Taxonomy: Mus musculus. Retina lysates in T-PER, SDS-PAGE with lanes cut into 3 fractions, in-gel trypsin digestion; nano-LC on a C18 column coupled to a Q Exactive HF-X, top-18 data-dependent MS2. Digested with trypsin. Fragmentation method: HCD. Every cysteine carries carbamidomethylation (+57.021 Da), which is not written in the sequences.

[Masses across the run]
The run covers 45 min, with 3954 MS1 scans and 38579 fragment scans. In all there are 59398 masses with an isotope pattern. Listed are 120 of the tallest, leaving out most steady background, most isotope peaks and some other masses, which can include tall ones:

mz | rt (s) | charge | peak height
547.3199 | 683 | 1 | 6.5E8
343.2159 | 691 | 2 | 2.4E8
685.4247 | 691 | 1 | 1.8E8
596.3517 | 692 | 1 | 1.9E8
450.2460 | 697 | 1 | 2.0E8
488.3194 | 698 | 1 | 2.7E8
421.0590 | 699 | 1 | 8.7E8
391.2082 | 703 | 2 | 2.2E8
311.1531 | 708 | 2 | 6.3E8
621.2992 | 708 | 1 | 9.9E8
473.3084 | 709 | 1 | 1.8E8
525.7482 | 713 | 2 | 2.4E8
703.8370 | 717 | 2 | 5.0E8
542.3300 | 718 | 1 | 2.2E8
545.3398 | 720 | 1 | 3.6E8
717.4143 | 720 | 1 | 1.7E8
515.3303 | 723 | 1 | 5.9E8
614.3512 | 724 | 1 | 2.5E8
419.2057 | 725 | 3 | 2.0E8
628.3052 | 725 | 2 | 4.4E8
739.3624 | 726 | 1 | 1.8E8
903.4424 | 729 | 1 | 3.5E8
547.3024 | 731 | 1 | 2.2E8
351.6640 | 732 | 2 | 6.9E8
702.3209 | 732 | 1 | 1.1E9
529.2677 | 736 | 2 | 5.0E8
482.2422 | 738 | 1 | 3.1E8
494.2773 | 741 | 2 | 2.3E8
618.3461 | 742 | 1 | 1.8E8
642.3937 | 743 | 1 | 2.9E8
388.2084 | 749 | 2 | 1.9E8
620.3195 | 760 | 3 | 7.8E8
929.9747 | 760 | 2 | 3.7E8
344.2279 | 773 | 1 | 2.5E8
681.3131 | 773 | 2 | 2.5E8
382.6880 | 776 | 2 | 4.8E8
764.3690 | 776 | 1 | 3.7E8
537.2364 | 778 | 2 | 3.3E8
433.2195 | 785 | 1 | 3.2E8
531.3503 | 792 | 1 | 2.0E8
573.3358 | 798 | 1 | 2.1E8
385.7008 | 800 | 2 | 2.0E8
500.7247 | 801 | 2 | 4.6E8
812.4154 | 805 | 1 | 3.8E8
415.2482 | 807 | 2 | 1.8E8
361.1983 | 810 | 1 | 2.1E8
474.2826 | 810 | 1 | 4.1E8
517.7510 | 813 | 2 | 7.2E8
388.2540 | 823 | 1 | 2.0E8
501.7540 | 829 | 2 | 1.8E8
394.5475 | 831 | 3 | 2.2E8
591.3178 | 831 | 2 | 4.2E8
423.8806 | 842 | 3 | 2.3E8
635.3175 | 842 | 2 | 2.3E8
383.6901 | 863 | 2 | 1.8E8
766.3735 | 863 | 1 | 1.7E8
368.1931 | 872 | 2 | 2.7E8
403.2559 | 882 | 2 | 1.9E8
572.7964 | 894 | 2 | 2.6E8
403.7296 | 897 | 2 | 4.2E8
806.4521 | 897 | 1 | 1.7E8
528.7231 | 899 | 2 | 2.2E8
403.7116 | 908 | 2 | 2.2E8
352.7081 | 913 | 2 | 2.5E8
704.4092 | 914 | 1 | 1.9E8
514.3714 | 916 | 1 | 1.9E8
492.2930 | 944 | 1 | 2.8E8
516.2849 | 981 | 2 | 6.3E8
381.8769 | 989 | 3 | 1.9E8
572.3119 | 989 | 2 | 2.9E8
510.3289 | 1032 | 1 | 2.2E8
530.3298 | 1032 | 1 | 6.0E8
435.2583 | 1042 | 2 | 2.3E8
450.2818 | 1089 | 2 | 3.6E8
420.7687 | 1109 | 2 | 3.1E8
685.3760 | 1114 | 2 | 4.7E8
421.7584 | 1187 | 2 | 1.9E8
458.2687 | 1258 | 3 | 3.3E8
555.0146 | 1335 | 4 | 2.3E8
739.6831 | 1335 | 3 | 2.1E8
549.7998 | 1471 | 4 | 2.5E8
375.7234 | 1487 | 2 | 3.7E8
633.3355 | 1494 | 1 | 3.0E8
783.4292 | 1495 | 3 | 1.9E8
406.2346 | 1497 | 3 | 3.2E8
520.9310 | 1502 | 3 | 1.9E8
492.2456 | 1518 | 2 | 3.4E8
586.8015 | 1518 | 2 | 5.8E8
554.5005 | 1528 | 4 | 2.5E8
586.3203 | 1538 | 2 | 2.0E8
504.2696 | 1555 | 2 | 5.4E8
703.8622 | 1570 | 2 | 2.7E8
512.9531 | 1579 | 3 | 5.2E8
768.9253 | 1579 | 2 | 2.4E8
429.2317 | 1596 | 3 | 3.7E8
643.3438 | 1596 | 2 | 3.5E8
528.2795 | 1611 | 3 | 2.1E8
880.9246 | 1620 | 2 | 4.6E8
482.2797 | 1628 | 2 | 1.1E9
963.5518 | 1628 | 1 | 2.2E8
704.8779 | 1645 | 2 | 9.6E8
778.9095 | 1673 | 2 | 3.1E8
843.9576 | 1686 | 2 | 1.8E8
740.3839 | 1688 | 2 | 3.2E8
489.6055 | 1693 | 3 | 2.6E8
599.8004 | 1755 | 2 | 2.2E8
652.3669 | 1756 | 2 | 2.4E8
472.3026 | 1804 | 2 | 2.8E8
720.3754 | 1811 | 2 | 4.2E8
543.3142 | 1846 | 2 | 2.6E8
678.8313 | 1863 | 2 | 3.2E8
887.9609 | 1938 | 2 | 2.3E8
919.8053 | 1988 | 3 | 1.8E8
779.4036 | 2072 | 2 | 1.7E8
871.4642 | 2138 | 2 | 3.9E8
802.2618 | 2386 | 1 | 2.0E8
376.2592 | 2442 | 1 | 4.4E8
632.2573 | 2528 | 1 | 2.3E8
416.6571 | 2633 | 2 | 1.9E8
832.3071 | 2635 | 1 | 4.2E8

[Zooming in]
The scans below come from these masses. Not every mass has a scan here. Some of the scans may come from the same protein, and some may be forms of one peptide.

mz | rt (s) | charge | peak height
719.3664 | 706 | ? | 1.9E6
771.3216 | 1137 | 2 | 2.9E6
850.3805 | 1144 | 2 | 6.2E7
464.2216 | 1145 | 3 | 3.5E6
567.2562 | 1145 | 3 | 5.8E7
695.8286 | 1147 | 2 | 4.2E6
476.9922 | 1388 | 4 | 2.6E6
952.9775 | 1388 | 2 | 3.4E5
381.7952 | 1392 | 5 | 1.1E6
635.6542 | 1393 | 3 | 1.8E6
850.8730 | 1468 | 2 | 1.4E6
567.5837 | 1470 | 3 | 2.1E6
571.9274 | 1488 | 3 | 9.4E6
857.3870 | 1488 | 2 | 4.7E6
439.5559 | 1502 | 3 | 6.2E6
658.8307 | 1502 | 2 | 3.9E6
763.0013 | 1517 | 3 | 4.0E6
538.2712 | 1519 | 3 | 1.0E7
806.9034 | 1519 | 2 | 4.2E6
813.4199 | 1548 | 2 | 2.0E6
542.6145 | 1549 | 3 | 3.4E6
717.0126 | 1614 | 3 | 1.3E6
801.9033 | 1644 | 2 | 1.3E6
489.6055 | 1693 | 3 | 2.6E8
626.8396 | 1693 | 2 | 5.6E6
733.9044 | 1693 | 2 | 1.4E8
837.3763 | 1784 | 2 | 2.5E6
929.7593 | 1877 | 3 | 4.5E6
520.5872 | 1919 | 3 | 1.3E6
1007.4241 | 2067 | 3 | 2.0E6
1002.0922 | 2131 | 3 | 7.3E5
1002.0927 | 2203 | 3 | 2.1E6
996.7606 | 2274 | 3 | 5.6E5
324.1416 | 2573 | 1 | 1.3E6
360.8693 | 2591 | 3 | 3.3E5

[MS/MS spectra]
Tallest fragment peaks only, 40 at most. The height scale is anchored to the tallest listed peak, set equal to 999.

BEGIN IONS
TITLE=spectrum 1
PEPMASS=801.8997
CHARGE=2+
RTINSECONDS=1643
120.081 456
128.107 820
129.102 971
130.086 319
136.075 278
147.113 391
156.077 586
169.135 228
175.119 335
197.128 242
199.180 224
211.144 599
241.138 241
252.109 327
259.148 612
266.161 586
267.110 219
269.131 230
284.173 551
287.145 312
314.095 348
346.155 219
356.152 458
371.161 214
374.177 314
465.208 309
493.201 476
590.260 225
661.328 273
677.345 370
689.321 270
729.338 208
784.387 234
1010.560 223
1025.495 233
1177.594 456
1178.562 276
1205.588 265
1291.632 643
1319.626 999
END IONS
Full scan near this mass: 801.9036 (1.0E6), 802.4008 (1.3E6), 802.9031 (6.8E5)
Annotated peaks: {"y_1 +K": 147.113, "y_2 +H": 284.173, "b_2 +(+26.02)-LM(+15.99)": 287.145, "b_3 +S": 374.177, "b_5 +FR": 677.345, "b_10": 1205.588, "b_11 +N": 1319.626, "y_1-H2O": 129.102, "y_1-NH3": 130.086, "y_2-H2O": 266.161, "b_2-H2O": 269.131, "a_2": 259.148, "a_10": 1177.594, "a_11": 1291.632, "immonium F": 120.081}
Possible sequences:
1) (+26.02)-LM(+15.99)SFRPICSANHK (0.90)
From: Beta-crystallin A1 (Cryba1, P02525)

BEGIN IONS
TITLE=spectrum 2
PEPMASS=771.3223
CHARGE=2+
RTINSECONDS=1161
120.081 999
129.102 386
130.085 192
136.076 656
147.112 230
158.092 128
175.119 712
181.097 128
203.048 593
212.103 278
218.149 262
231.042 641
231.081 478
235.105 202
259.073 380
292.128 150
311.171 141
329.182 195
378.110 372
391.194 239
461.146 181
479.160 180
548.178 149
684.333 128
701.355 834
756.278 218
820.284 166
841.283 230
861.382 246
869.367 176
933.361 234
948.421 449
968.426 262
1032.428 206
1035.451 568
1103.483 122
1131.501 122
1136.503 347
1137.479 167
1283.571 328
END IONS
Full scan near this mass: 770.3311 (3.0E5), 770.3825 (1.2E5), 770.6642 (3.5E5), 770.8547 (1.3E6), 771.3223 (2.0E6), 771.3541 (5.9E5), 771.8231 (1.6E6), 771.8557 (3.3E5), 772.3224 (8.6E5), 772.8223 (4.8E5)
Annotated peaks: {"y_1 +R": 175.119, "y_3 +SE": 391.194, "y_6 +PNV": 701.355, "y_7 +C": 861.382, "y_8 +S": 948.421, "y_9 +S": 1035.451, "y_10 +T": 1136.503, "y_11 +F": 1283.571, "b_2 +M(+15.99)E(-18.01)": 259.073, "b_7": 841.283, "y_1-NH3": 158.092, "y_6-NH3": 684.333, "a_2": 231.081, "PN internal": 212.103, "PNV internal": 311.171, "immonium F": 120.081}
Possible sequences:
1) M(+15.99)E(-18.01)FTSSCPNVSER (0.90)
From: Beta-crystallin A1 (Cryba1, P02525)

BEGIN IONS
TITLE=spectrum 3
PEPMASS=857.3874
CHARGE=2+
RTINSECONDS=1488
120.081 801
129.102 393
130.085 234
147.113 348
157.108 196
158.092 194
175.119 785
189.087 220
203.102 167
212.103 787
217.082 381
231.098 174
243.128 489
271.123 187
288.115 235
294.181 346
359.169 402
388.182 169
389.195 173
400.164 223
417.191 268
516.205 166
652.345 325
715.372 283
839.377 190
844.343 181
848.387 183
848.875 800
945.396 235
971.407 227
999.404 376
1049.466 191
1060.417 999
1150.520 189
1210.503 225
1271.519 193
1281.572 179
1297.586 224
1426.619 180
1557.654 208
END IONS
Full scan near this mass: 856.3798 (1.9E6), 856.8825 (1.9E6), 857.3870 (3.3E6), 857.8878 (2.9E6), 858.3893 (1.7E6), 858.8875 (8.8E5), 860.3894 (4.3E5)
Annotated peaks: {"y_1 +R": 175.119, "y_6": 715.372, "y_9 +SSC": 1049.466, "y_10 +T": 1150.520, "y_11 +F": 1297.586, "y_12 +E": 1426.619, "y_13 +M": 1557.654, "b_3 +RME": 417.191, "b_7": 839.377, "b_8 +C": 999.404, "b_10 +PN": 1210.503, "y_1-H2O": 157.108, "y_1-NH3": 158.092, "y_3-NH3": 388.182, "y_8-NH3": 945.396, "b_2-NH3": 271.123, "b_3-NH3": 400.164, "a_3": 389.195, "a_8": 971.407, "precursor-H2O²⁺": 848.387, "precursor-NH3²⁺": 848.875, "TS internal": 189.087, "SE(+14.02)-CO internal": 203.102, "PN internal": 212.103, "SE(+14.02) internal": 231.098, "immonium F": 120.081}
Possible sequences:
1) RMEFTSSCPNVSE(+14.02)R (0.85)
2) none of these (0.15)
From: Beta-crystallin A1 (Cryba1, P02525)

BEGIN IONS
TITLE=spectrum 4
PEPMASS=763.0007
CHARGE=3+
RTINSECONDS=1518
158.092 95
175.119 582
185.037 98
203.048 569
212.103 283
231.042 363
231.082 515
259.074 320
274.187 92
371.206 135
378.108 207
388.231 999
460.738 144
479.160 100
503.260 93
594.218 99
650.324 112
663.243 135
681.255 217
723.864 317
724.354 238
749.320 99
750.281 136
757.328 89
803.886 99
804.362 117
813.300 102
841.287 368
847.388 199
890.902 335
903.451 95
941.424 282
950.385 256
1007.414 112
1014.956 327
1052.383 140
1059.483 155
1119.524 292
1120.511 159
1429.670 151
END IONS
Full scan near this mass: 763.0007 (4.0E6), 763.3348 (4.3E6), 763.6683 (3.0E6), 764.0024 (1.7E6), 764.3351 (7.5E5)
Compared with scan 2, this peptide measures about 745.35 Da heavier. Shared peaks include that scan's b_2, b_7 and y_1.
Annotated peaks: {"y_1 +R": 175.119, "y_2 +V": 274.187, "y_3 +N": 388.231, "y_4 +D": 503.260, "y_5 +F": 650.324, "y_7²⁺ +RN": 460.738, "y_12²⁺": 723.864, "y_14²⁺ +SC": 847.388, "y_15²⁺ +S": 890.902, "y_16²⁺ +T": 941.424, "y_17²⁺ +F": 1014.956, "b_2 +M(+15.99)E(-18.01)": 259.074, "b_5 +FTS": 594.218, "b_6 +S": 681.255, "b_7 +C": 841.287, "b_9 +PN": 1052.383, "b_16²⁺": 950.385, "b_17²⁺ +N": 1007.414, "y_1-NH3": 158.092, "y_3-NH3": 371.206, "y_7-NH3": 903.451, "y_9-NH3": 1119.524, "y_12-NH3": 1429.670, "b_6-H2O": 663.243, "a_2": 231.082, "precursor-NH3³⁺": 757.328, "PN internal": 212.103}
Possible sequences:
1) M(+15.99)E(-18.01)FTSSCPNVSERNFDNVR (0.90)
From: Beta-crystallin A1 (Cryba1, P02525)

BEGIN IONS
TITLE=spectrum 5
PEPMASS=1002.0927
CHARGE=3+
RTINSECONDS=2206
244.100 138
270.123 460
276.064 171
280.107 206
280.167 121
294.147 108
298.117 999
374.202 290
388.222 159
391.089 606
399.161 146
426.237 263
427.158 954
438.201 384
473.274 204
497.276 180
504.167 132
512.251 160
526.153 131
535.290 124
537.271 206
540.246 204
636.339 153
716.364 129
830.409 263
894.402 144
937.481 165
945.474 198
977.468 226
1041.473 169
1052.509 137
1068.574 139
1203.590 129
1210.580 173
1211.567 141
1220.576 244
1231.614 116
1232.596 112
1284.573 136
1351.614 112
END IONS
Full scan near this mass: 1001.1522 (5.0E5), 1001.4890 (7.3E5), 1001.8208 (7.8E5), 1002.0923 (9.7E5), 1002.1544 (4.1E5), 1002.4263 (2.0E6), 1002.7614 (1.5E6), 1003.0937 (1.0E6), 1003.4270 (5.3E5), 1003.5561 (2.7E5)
Annotated peaks: {"y_2 +M(+15.99)K": 294.147, "y_4 +GS": 438.201, "y_5 +V": 537.271, "y_8 +NNE": 894.402, "y_9 +F": 1041.473, "y_11 +GW": 1284.573, "b_2 +(-17.03)-QW": 298.117, "b_3 +E": 427.158, "b_4 +I": 540.246, "y_4-CH4SO": 374.202, "y_5-CH4SO": 473.274, "y_7-CH4SO": 716.364, "y_9-CH4SO": 977.468, "y_11-CH4SO": 1220.576, "y_12-CH4SO": 1351.614, "b_2-H2O": 280.107, "a_2": 270.123, "a_3": 399.161, "a_4": 512.251, "CD internal": 276.064, "CDD internal": 391.089, "PSLQ internal": 426.237, "PSLQA internal": 497.276}
Possible sequences:
1) (-17.03)-QWEICDDYPSLQAMGWFNNEVGSM(+15.99)K (0.90)
From: Beta-crystallin A1 (Cryba1, P02525)
Likely also present: YRLPSNVDQSALSCSLSADGMLTFSGPK, charge 3, m/z 1001.15; its peaks: y_4 388.222, y_5 535.290, y_6 636.339, y_9 937.481, b_8 945.474, y_10 1052.509, y_12 1210.580, b_11 1231.614

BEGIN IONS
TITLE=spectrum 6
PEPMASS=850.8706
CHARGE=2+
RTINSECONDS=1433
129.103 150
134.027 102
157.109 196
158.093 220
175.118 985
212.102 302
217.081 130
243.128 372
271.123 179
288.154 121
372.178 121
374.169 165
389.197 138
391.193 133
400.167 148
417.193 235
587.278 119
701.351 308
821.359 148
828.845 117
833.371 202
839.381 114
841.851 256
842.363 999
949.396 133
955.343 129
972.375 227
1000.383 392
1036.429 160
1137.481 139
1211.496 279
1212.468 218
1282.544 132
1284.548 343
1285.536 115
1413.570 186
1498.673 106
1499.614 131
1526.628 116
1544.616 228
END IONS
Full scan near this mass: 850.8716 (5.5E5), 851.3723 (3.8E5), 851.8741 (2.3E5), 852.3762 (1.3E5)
Annotated peaks: no ion series assigned
Possible sequences: unidentified

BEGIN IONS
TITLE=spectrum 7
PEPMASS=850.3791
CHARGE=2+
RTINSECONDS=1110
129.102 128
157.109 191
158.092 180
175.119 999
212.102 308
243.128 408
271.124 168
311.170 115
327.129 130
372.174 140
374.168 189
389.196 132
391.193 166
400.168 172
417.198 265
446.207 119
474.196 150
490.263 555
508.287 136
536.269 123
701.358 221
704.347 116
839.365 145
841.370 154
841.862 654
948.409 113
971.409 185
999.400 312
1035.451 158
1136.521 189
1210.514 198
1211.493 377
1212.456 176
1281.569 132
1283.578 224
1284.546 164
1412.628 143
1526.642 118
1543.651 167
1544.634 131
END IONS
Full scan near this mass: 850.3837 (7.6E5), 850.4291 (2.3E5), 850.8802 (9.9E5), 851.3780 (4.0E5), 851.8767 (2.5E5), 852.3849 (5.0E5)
Compared with scan 3, this peptide measures about 14.02 Da lighter. Recurring here: that scan's b_3, b_7, b_8, b_10 and y_1. Moved by the same mass: that scan's y_6 to 701.358, y_9 to 1035.451, y_10 to 1136.521, y_11 to 1283.578, y_12 to 1412.628.
Annotated peaks: {"y_1 +R": 175.119, "y_3 +SE": 391.193, "y_4 +V": 490.263, "y_6 +PN": 701.358, "y_8 +SC": 948.409, "y_9 +S": 1035.451, "y_10 +T": 1136.521, "y_11 +F": 1283.578, "y_12 +E": 1412.628, "y_13 +M": 1543.651, "b_3 +RME": 417.198, "b_7": 839.365, "b_8 +C": 999.400, "b_10 +PN": 1210.514, "y_1-H2O": 157.109, "y_1-NH3": 158.092, "y_3-NH3": 374.168, "y_13-NH3": 1526.642, "b_2-NH3": 271.124, "b_3-NH3": 400.168, "a_3": 389.196, "a_8": 971.409, "precursor-H2O²⁺": 841.370, "precursor-NH3²⁺": 841.862, "PN internal": 212.102, "PNV internal": 311.170}
Possible sequences:
1) RMEFTSSCPNVSER (0.99)
From: Beta-crystallin A1 (Cryba1, P02525)

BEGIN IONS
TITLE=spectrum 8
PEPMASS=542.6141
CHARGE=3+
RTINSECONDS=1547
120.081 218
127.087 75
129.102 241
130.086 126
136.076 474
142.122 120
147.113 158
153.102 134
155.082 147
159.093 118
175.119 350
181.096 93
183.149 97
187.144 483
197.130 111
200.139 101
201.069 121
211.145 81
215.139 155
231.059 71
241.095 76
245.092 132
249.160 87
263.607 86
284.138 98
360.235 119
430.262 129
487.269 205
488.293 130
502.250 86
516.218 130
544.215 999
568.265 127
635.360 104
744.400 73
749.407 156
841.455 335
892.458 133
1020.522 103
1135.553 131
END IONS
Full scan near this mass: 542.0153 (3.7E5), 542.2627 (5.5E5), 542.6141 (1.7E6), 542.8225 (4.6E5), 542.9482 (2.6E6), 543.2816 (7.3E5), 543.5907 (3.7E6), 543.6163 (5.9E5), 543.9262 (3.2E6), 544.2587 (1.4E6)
Annotated peaks: {"y_1 +R": 175.119, "y_3 +GK": 360.235, "y_4 +Q": 488.293, "y_5 +F": 635.360, "y_6 +N": 749.407, "y_7 +E(+14.02)": 892.458, "y_8 +Q": 1020.522, "y_9 +D": 1135.553, "b_2 +IT": 215.139, "y_8-NH3²⁺": 502.250, "b_2-H2O": 197.130, "a_2": 187.144, "immonium F": 120.081, "immonium Y": 136.076}
Possible sequences:
1) ITIYDQE(+14.02)NFQGKR (0.90)
From: Beta-crystallin A1 (Cryba1, P02525)

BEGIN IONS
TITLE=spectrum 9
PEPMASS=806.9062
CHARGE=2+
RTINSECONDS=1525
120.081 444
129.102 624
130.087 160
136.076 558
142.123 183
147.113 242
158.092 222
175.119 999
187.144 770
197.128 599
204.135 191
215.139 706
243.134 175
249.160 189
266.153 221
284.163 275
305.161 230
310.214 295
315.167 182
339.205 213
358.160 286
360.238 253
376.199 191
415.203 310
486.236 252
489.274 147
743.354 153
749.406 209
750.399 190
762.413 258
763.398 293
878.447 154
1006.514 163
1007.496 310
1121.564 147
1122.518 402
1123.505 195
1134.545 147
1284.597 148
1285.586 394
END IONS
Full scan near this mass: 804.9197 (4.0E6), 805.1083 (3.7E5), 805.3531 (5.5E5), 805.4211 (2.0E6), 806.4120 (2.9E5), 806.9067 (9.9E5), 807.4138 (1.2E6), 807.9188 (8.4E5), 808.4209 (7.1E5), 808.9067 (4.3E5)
Against scan 8, this peptide measures about 13.02 Da lighter. Shared peaks include scan 8's b_2, y_1, y_3 and y_6. Shifted by that mass: scan 8's y_8 to 1007.496, y_9 to 1122.518.
Annotated peaks: {"y_1 +R": 175.119, "y_3 +GK": 360.238, "y_6 +NFQ": 749.406, "y_7 +E": 878.447, "y_8 +Q(+0.98)": 1007.496, "y_9 +D": 1122.518, "y_10 +Y": 1285.586, "b_2 +IT": 215.139, "y_1-NH3": 158.092, "b_2-H2O": 197.128, "b_3-H2O": 310.214, "a_2": 187.144, "immonium F": 120.081, "immonium Y": 136.076}
Possible sequences:
1) ITIYDQ(+0.98)ENFQGKR (0.95)
From: Beta-crystallin A1 (Cryba1, P02525)

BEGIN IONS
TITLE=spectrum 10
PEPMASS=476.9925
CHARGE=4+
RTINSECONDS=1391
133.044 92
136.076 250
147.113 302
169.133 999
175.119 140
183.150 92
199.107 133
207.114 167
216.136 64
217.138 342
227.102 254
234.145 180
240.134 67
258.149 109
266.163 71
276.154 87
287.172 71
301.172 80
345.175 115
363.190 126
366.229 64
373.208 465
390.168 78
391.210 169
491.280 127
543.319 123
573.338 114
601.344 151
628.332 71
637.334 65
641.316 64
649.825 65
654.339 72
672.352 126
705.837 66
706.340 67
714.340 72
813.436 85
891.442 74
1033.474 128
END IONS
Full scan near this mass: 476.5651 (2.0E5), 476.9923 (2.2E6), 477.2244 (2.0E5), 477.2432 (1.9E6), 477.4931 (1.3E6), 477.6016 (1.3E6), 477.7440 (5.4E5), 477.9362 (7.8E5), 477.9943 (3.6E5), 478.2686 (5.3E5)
Annotated peaks: {"y_1 +K": 147.113, "y_2 +S": 234.145, "y_3 +E": 363.190, "y_4 +K": 491.280, "y_5 +H": 628.332, "y_7 +AN": 813.436, "y_2-H2O": 216.136, "y_3-H2O": 345.175, "a_2": 217.138, "SFR internal": 391.210, "immonium C(cam)": 133.044}
Possible sequences:
1) LMSFRPICSANHKESK (0.90)
From: Beta-crystallin A1 (Cryba1, P02525)

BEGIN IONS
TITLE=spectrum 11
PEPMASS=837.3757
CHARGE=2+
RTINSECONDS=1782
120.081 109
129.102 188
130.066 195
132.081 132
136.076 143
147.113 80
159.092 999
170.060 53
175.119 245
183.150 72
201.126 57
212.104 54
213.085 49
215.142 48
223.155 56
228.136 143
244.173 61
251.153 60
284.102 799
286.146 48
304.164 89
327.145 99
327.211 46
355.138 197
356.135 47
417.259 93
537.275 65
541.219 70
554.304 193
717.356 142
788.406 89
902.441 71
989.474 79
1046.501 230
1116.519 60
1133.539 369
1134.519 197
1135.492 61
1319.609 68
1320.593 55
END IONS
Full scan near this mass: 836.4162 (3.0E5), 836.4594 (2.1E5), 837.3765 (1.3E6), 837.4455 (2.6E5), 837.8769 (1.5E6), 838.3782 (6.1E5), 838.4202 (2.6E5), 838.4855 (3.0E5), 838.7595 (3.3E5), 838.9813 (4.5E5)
Annotated peaks: {"y_1 +R": 175.119, "y_2 +E": 304.164, "y_4 +HI": 554.304, "y_5 +Y": 717.356, "y_6 +A": 788.406, "y_7 +N": 902.441, "y_8 +S": 989.474, "y_9 +G": 1046.501, "y_10 +S": 1133.539, "y_11 +W": 1319.609, "b_2 +WD(-18.01)": 284.102, "b_3 +A": 355.138, "b_4 +W": 541.219, "y_2-H2O": 286.146, "y_4-NH3": 537.275, "y_10-NH3": 1116.519, "a_3": 327.145, "HI-CO internal": 223.155, "HI internal": 251.153, "immonium Y": 136.076, "immonium W": 159.092}
Possible sequences:
1) WD(-18.01)AWSGSNAYHIER (0.90)
From: Beta-crystallin A1 (Cryba1, P02525)

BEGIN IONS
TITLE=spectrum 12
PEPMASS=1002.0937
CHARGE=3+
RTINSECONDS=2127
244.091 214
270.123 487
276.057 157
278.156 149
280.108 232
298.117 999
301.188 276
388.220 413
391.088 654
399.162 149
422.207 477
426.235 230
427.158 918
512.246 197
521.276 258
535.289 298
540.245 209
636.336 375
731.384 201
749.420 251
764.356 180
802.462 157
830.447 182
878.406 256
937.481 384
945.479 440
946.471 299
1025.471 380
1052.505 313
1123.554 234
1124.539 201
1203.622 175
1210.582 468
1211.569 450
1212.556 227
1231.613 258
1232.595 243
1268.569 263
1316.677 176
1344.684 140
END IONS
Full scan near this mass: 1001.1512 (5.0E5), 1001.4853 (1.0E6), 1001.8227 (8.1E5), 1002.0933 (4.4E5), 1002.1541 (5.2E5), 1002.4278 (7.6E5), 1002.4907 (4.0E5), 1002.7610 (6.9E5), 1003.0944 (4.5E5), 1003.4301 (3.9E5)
The same precursor as scan 5. A modification may sit on another residue here, which would move the fragments between the two sites. Recurring here: scan 5's b_2, b_3 and b_4.
Annotated peaks: {"y_2 +MK": 278.156, "y_4 +GS": 422.207, "y_5 +V": 521.276, "y_7 +NE": 764.356, "y_8 +N": 878.406, "y_9 +F": 1025.471, "y_10 +W": 1211.569, "y_11 +G": 1268.569, "b_2 +(-17.03)-QW": 298.117, "b_3 +E": 427.158, "b_4 +I": 540.245, "b_2-H2O": 280.108, "a_2": 270.123, "a_3": 399.162, "a_4": 512.246, "NE internal": 244.091, "PSLQ internal": 426.235}
Possible sequences:
1) (-17.03)-QWEICDDYPSLQAM(+15.99)GWFNNEVGSMK (0.90)
From: Beta-crystallin A1 (Cryba1, P02525)
Likely also present: YRLPSNVDQSALSCSLSADGMLTFSGPK, charge 3, m/z 1001.15; its peaks: y_3 301.188, y_4 388.220, y_5 535.289, y_6 636.336, b_6 731.384, y_7 749.420, b_7 830.447, y_9 937.481, b_8 945.479, y_10 1052.505, y_12 1210.582, b_12 1344.684

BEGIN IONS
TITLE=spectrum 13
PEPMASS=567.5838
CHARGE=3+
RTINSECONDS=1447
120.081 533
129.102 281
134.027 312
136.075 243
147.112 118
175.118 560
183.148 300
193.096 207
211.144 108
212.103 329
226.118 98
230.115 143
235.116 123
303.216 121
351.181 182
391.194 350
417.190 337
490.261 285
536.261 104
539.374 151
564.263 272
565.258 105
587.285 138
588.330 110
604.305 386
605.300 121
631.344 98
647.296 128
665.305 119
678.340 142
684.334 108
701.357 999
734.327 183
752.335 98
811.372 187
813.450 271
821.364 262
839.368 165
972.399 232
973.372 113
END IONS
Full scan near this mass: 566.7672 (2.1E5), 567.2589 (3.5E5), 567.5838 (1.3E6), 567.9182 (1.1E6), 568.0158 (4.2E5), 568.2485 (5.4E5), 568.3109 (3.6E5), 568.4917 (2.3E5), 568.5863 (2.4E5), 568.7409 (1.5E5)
Annotated peaks: {"y_1 +R": 175.118, "y_3 +SE": 391.194, "y_4 +V": 490.261, "y_5 +N": 604.305, "y_6 +P": 701.357, "y_6²⁺": 351.181, "b_3 +RME": 417.190, "b_4 +F": 564.263, "b_5 +T": 665.305, "b_6 +S": 752.335, "b_7 +S": 839.368, "y_5-NH3": 587.285, "y_6-NH3": 684.334, "b_5-H2O": 647.296, "b_6-H2O": 734.327, "b_7-H2O": 821.364, "a_4": 536.261, "a_7": 811.372, "PN internal": 212.103, "immonium F": 120.081}
Possible sequences:
1) RMEFTSSCPNVSER isolated at M+1 (0.80)
2) none of these (0.20)
From: Beta-crystallin A1 (Cryba1, P02525), if the peptide is right

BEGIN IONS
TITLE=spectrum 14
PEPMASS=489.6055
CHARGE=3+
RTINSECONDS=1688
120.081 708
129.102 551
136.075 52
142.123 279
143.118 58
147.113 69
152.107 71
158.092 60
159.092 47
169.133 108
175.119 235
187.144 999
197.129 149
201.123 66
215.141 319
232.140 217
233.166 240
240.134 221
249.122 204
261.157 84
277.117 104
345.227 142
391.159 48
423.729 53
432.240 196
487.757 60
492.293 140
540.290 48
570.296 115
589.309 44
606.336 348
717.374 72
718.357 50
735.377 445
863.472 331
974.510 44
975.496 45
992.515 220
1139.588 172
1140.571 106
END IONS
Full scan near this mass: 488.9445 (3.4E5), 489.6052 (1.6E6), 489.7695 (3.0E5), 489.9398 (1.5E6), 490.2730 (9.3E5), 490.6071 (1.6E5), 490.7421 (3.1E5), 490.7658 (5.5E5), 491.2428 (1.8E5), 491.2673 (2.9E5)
Annotated peaks: {"y_1 +R": 175.119, "y_2 +G": 232.140, "y_3 +I": 345.227, "y_4 +F": 492.293, "y_5 +N": 606.336, "y_6 +E": 735.377, "y_7 +K": 863.472, "y_7²⁺": 432.240, "y_8 +E": 992.515, "y_9 +F": 1139.588, "y_9²⁺": 570.296, "b_2 +IT": 215.141, "y_1-NH3": 158.092, "y_5-NH3": 589.309, "y_6-H2O": 717.374, "y_6-NH3": 718.357, "y_7-NH3²⁺": 423.729, "y_8-H2O": 974.510, "y_8-H2O²⁺": 487.757, "b_2-H2O": 197.129, "a_2": 187.144, "FE-CO internal": 249.122, "FE internal": 277.117, "ENF internal": 391.159, "immonium F": 120.081}
Possible sequences:
1) ITIFEKENFIGR (0.99)
From: Beta-crystallin A1 (Cryba1, P02525)

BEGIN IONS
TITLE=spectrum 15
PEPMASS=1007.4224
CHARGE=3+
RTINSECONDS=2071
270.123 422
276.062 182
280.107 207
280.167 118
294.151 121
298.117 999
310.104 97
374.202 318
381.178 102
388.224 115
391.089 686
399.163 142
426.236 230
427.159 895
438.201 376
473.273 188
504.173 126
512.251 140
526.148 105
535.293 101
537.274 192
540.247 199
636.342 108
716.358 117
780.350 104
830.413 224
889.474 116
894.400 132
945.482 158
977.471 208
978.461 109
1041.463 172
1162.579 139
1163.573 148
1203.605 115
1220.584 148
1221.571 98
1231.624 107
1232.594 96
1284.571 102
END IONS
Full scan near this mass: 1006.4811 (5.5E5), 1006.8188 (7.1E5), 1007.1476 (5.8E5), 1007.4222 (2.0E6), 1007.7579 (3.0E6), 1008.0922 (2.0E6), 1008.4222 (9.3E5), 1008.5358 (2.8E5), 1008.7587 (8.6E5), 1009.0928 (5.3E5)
Against scan 12, the neutral mass is about 15.99 Da heavier. Shared peaks include that scan's b_2, b_3 and b_4. Shifted by that mass: scan 12's y_4 to 438.201, y_5 to 537.274, y_7 to 780.350, y_8 to 894.400, y_9 to 1041.463.
Annotated peaks: {"y_2 +M(+15.99)K": 294.151, "y_3 +S": 381.178, "y_4 +G": 438.201, "y_5 +V": 537.274, "y_7 +NE": 780.350, "y_8 +N": 894.400, "y_9 +F": 1041.463, "y_11 +GW": 1284.571, "b_2 +(-17.03)-QW": 298.117, "b_3 +E": 427.159, "b_4 +I": 540.247, "y_4-CH4SO": 374.202, "y_5-CH4SO": 473.273, "y_7-CH4SO": 716.358, "y_9-CH4SO": 977.471, "b_2-H2O": 280.107, "a_2": 270.123, "a_3": 399.163, "a_4": 512.251, "CDD internal": 391.089, "PSLQ internal": 426.236, "ICDD internal": 504.173}
Possible sequences:
1) (-17.03)-QWEICDDYPSLQAM(+15.99)GWFNNEVGSM(+15.99)K (0.90)
From: Beta-crystallin A1 (Cryba1, P02525)

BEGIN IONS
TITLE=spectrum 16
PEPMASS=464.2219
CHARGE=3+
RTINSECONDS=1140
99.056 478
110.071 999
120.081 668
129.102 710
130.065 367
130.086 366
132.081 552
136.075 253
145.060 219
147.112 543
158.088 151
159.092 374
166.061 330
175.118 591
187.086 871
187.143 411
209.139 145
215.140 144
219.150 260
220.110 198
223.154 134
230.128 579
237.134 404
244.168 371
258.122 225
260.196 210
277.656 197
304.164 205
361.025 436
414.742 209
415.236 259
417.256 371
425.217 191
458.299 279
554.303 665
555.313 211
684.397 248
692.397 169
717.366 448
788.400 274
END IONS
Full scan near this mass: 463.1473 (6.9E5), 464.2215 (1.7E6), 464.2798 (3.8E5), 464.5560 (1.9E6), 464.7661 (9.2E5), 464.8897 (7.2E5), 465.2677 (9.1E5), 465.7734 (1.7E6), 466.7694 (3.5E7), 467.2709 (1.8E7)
Against scan 11, the neutral mass is about 283.09 Da lighter. Shared peaks include that scan's y_1, y_2, y_4, y_5 and y_6. Shifted by that mass: scan 11's b_4 to 258.122 (b_2 here).
Annotated peaks: {"y_1 +R": 175.118, "y_2 +E": 304.164, "y_4 +HI": 554.303, "y_4²⁺": 277.656, "y_5 +Y": 717.366, "y_6 +A": 788.400, "b_2 +AW": 258.122, "a_2": 230.128, "immonium H": 110.071, "immonium Y": 136.075, "immonium W": 159.092}
Possible sequences:
1) AWSGSNAYHIER (0.99)
From: Beta-crystallin A1 (Cryba1, P02525)

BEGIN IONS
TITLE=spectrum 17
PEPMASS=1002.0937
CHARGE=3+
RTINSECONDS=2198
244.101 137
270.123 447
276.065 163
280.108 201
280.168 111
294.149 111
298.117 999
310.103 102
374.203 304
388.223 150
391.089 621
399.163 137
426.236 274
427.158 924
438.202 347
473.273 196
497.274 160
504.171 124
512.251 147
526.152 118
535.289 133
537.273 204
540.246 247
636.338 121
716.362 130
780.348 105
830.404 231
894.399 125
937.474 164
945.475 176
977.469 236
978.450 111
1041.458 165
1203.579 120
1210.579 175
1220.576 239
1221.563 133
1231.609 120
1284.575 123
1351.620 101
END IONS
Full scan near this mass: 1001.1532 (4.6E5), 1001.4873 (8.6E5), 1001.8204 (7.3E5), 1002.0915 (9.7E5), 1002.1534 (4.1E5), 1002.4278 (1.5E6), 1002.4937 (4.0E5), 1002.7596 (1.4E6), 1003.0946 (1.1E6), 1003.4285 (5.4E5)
The same precursor as scan 12. A modification may sit on another residue here, which would move the fragments between the two sites. Shared peaks include that scan's b_2, b_3 and b_4.
Annotated peaks: {"y_2 +M(+15.99)K": 294.149, "y_4 +GS": 438.202, "y_5 +V": 537.273, "y_7 +NE": 780.348, "y_8 +N": 894.399, "y_9 +F": 1041.458, "y_11 +GW": 1284.575, "b_2 +(-17.03)-QW": 298.117, "b_3 +E": 427.158, "b_4 +I": 540.246, "y_4-CH4SO": 374.203, "y_5-CH4SO": 473.273, "y_7-CH4SO": 716.362, "y_8-CH4SO": 830.404, "y_9-CH4SO": 977.469, "y_11-CH4SO": 1220.576, "b_2-H2O": 280.108, "a_2": 270.123, "a_3": 399.163, "a_4": 512.251, "CD internal": 276.065, "CDD internal": 391.089, "PSLQ internal": 426.236, "PSLQA internal": 497.274}
Possible sequences:
1) (-17.03)-QWEICDDYPSLQAMGWFNNEVGSM(+15.99)K (0.90)
From: Beta-crystallin A1 (Cryba1, P02525)
Likely also present: YRLPSNVDQSALSCSLSADGMLTFSGPK, charge 3, m/z 1001.15; its peaks: y_5 535.289, y_6 636.338, b_8 945.475, y_12 1210.579, b_11 1231.609

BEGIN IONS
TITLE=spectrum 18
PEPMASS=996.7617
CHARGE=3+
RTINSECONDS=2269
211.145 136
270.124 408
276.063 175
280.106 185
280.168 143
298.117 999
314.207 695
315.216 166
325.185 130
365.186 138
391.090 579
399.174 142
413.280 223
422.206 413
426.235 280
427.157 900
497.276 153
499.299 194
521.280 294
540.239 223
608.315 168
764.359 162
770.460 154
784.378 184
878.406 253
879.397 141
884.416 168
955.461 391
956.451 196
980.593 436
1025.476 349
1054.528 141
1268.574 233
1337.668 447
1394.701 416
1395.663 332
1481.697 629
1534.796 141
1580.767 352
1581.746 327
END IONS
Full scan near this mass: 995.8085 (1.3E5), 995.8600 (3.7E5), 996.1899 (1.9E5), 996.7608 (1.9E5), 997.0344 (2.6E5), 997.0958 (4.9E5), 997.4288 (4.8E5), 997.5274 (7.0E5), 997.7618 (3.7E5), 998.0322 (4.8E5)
Against scan 5, this peptide measures about 15.99 Da lighter. Shared peaks include scan 5's b_2, b_3 and b_4. Shifted by that mass: scan 5's y_4 to 422.206, y_5 to 521.280, y_8 to 878.406, y_9 to 1025.476, y_11 to 1268.574.
Annotated peaks: {"y_3 +SMK": 365.186, "y_4 +G": 422.206, "y_5 +V": 521.280, "y_7 +NE": 764.359, "y_8 +N": 878.406, "y_9 +F": 1025.476, "y_11 +GW": 1268.574, "b_2 +(-17.03)-QW": 298.117, "b_3 +E": 427.157, "b_4 +I": 540.239, "b_2-H2O": 280.106, "a_2": 270.124, "a_3": 399.174, "CDD internal": 391.090, "PSLQ internal": 426.235}
Possible sequences:
1) (-17.03)-QWEICDDYPSLQAMGWFNNEVGSMK (0.90)
From: Beta-crystallin A1 (Cryba1, P02525)
Likely also present: SLIVVSGPWVAFEQSAFR, charge 2, m/z 997.03; its peaks: b_3 314.207, y_5 608.315, y_8 955.461, y_9 1054.528, y_11 1337.668

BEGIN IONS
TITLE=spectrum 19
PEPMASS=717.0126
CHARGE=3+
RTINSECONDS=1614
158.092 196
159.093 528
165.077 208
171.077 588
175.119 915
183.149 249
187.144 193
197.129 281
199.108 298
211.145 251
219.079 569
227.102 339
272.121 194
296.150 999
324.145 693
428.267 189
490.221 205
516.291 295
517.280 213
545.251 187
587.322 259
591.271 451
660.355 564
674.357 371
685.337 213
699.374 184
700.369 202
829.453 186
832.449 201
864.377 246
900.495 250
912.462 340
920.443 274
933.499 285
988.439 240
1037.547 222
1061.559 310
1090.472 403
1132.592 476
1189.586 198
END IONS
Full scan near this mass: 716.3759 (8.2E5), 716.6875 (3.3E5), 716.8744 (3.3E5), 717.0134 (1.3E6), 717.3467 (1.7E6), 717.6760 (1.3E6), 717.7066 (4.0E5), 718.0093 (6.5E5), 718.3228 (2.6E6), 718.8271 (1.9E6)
Annotated peaks: {"y_1 +R": 175.119, "y_7": 832.449, "y_8 +T": 933.499, "y_9 +Q": 1061.559, "y_10 +A": 1132.592, "b_2 +HW": 324.145, "y_1-NH3": 158.092, "a_2": 296.150, "immonium W": 159.093}
Possible sequences:
1) HWPEWGSHAQTSQIQ(+0.98)SIR (0.45)
2) HWPEWGSHAQTSQ(+0.98)IQSIR (0.40)
3) none of these (0.15)
Too few site-determining ions to place the modification firmly.
From: Beta-crystallin A1 (Cryba1, P02525)

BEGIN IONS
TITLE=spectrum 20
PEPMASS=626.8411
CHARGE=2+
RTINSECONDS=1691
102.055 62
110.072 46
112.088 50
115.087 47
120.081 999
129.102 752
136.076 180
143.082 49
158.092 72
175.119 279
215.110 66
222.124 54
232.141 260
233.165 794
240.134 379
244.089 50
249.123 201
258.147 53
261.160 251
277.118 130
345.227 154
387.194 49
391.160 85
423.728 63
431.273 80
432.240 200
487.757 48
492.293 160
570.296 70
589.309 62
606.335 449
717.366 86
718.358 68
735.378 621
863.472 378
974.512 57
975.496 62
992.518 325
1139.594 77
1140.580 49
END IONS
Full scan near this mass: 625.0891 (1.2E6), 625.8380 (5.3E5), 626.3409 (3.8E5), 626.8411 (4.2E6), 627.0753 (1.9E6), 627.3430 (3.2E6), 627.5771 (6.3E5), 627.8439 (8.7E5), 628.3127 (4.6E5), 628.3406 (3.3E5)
Against scan 14, this peptide measures about 214.13 Da lighter. The two peak together, so the shorter may have broken off the longer in the ion source. Recurring here: that scan's y_4, y_5, y_6, y_7, y_7²⁺, y_8, y_9 and y_9²⁺.
Annotated peaks: {"y_1 +R": 175.119, "y_2 +G": 232.141, "y_3 +I": 345.227, "y_4 +F": 492.293, "y_5 +N": 606.335, "y_6 +E": 735.378, "y_7 +K": 863.472, "y_7²⁺": 432.240, "y_8 +E": 992.518, "y_9 +F": 1139.594, "y_9²⁺": 570.296, "b_2 +IF": 261.160, "y_1-NH3": 158.092, "y_5-NH3": 589.309, "y_6-H2O": 717.366, "y_6-NH3": 718.358, "y_7-NH3²⁺": 423.728, "y_8-H2O": 974.512, "y_8-NH3": 975.496, "y_8-H2O²⁺": 487.757, "a_2": 233.165, "EK-H2O internal": 240.134, "FE-CO internal": 249.123, "EK internal": 258.147, "FE internal": 277.118, "ENF internal": 391.160, "immonium E": 102.055, "immonium R-NH3": 112.088, "immonium F": 120.081}
Possible sequences:
1) IFEKENFIGR (0.99)
From: Beta-crystallin A1 (Cryba1, P02525)

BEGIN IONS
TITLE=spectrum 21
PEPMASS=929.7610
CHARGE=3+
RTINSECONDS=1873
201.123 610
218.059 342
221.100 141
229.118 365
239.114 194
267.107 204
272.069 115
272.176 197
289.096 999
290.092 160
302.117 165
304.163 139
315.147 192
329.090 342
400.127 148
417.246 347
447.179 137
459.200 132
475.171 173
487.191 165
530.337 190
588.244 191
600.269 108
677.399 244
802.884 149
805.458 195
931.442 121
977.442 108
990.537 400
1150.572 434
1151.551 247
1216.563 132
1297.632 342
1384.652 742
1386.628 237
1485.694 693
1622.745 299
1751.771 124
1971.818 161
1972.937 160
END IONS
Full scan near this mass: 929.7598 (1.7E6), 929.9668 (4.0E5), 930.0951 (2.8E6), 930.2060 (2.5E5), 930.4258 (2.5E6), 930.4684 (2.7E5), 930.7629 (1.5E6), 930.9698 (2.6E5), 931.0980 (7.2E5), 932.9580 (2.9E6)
Annotated peaks: {"y_2 +ER": 304.163, "y_3 +L": 417.246, "y_4 +I": 530.337, "y_5 +F": 677.399, "y_6 +Q": 805.458, "y_8 +GQ": 990.537, "y_9 +C": 1150.572, "y_10 +F": 1297.632, "y_11 +S": 1384.652, "y_12 +T": 1485.694, "y_13 +H": 1622.745, "b_2 +VE": 229.118, "y_13-H2O²⁺": 802.884, "y_16-H2O²⁺": 977.442, "a_2": 201.123, "CG internal": 218.059, "HT internal": 239.114, "EH internal": 267.107, "CGA internal": 289.096, "GAW internal": 315.147, "GYEH internal": 487.191}
Possible sequences:
1) VECGAWIGYEHTSFCGQQFILER (0.99)
From: Beta-crystallin A1 (Cryba1, P02525)

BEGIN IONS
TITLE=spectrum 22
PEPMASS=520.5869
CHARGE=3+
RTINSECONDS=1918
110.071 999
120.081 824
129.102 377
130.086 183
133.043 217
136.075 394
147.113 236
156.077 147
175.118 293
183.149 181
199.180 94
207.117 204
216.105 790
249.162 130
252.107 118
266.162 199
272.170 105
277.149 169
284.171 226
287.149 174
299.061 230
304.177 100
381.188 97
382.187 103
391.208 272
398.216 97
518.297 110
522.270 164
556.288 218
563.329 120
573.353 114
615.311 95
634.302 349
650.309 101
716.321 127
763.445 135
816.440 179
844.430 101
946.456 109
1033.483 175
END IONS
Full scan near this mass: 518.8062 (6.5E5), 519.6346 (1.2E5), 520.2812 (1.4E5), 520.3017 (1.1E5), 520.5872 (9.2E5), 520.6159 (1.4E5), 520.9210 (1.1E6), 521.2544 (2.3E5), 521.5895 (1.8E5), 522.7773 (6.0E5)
Annotated peaks: no ion series assigned
Possible sequences: unknown

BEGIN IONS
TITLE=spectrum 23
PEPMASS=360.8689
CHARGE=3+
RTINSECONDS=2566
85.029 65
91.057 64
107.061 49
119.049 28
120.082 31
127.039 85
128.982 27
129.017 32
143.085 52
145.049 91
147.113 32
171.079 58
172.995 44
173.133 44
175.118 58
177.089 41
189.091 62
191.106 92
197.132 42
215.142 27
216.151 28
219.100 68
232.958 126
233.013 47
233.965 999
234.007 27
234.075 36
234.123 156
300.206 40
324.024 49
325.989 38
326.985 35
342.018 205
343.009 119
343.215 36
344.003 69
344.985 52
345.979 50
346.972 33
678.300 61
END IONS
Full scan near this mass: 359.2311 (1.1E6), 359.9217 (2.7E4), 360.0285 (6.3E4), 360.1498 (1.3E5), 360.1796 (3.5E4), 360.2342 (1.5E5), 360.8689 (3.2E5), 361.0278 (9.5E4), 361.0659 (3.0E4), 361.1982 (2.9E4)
Annotated peaks: no ion series assigned
Possible sequences: no reliable match

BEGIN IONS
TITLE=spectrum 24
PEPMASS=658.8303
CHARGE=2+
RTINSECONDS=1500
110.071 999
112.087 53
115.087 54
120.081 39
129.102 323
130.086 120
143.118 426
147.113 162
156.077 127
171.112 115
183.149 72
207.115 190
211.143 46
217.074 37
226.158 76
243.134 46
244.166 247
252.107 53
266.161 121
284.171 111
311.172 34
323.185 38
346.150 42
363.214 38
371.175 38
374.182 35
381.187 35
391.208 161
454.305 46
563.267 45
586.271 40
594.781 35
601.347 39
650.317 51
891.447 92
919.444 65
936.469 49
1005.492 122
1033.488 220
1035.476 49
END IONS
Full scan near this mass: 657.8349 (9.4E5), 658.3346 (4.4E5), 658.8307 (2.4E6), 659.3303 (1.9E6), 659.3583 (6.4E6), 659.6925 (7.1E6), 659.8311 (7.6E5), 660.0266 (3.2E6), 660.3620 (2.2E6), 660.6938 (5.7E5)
Relative to scan 1, this peptide measures about 286.14 Da lighter. Shared peaks include that scan's y_1 and y_2. Shifted by that mass: that scan's b_5 to 391.208 (b_3 here), b_10 to 919.444 (b_8 here), b_11 to 1033.488 (b_9 here).
Annotated peaks: {"y_1 +K": 147.113, "y_2 +H": 284.171, "b_3 +SFR": 391.208, "b_5 +PI": 601.347, "b_6²⁺ +C": 381.187, "b_8 +SA": 919.444, "b_9 +N": 1033.488, "y_1-H2O": 129.102, "y_1-NH3": 130.086, "y_2-H2O": 266.161, "b_3-NH3": 374.182, "a_2": 207.115, "a_3": 363.214, "a_8": 891.447, "a_9": 1005.492, "precursor-NH3²⁺": 650.317, "PI-CO internal": 183.149, "PI internal": 211.143, "NH internal": 252.107, "PIC internal": 371.175, "immonium H": 110.071, "immonium R-NH3": 112.087, "immonium F": 120.081}
Possible sequences:
1) SFRPICSANHK (0.99)
From: Beta-crystallin A1 (Cryba1, P02525)

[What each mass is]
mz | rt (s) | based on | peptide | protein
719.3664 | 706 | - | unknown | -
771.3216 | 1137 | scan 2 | M(+15.99)E(-18.01)FTSSCPNVSER | Cryba1
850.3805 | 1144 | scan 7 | RMEFTSSCPNVSER | Cryba1
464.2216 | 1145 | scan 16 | AWSGSNAYHIER | Cryba1
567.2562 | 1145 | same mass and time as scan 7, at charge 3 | RMEFTSSCPNVSER | Cryba1
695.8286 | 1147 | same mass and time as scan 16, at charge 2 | AWSGSNAYHIER | Cryba1
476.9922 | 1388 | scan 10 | LMSFRPICSANHKESK | Cryba1
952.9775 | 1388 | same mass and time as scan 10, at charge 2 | LMSFRPICSANHKESK | Cryba1
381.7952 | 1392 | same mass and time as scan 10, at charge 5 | LMSFRPICSANHKESK | Cryba1
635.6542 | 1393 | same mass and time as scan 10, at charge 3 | LMSFRPICSANHKESK | Cryba1
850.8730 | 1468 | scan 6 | unknown | -
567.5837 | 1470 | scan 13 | RMEFTSSCPNVSER isolated at M+1 (uncertain) | Cryba1, if the peptide is right
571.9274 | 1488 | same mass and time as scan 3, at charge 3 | RMEFTSSCPNVSE(+14.02)R | Cryba1
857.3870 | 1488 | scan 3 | RMEFTSSCPNVSE(+14.02)R | Cryba1
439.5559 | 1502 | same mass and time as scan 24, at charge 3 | SFRPICSANHK | Cryba1
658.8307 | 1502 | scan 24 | SFRPICSANHK | Cryba1
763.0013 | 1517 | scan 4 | M(+15.99)E(-18.01)FTSSCPNVSERNFDNVR | Cryba1
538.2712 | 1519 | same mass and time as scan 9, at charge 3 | ITIYDQ(+0.98)ENFQGKR | Cryba1
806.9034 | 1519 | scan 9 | ITIYDQ(+0.98)ENFQGKR | Cryba1
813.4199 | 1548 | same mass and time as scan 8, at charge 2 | ITIYDQE(+14.02)NFQGKR | Cryba1
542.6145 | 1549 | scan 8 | ITIYDQE(+14.02)NFQGKR | Cryba1
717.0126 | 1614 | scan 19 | HWPEWGSHAQTSQIQ(+0.98)SIR (site uncertain) | Cryba1
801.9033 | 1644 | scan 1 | (+26.02)-LM(+15.99)SFRPICSANHK | Cryba1
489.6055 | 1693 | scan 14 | ITIFEKENFIGR | Cryba1
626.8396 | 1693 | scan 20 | IFEKENFIGR | Cryba1
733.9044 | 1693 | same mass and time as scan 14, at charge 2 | ITIFEKENFIGR | Cryba1
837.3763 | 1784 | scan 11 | WD(-18.01)AWSGSNAYHIER | Cryba1
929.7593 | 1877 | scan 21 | VECGAWIGYEHTSFCGQQFILER | Cryba1
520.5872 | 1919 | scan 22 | unknown | -
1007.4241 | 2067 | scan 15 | (-17.03)-QWEICDDYPSLQAM(+15.99)GWFNNEVGSM(+15.99)K | Cryba1
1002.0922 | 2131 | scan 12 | (-17.03)-QWEICDDYPSLQAM(+15.99)GWFNNEVGSMK | Cryba1
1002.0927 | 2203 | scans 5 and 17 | (-17.03)-QWEICDDYPSLQAMGWFNNEVGSM(+15.99)K | Cryba1
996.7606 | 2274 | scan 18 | (-17.03)-QWEICDDYPSLQAMGWFNNEVGSMK | Cryba1
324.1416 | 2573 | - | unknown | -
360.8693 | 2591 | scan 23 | unknown | -

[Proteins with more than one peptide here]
- Scans 1, 2, 3, 4, 5, 7, 8, 9, 10, 11, 12, 14, 15, 16, 17, 18, 19, 20, 21 and 24: 14 peptides of Beta-crystallin A1 (Cryba1, P02525). These scans cover residues 16-47, 51-73, 79-145 and 177-194 of its 198 residues. Scan 13 may belong here too.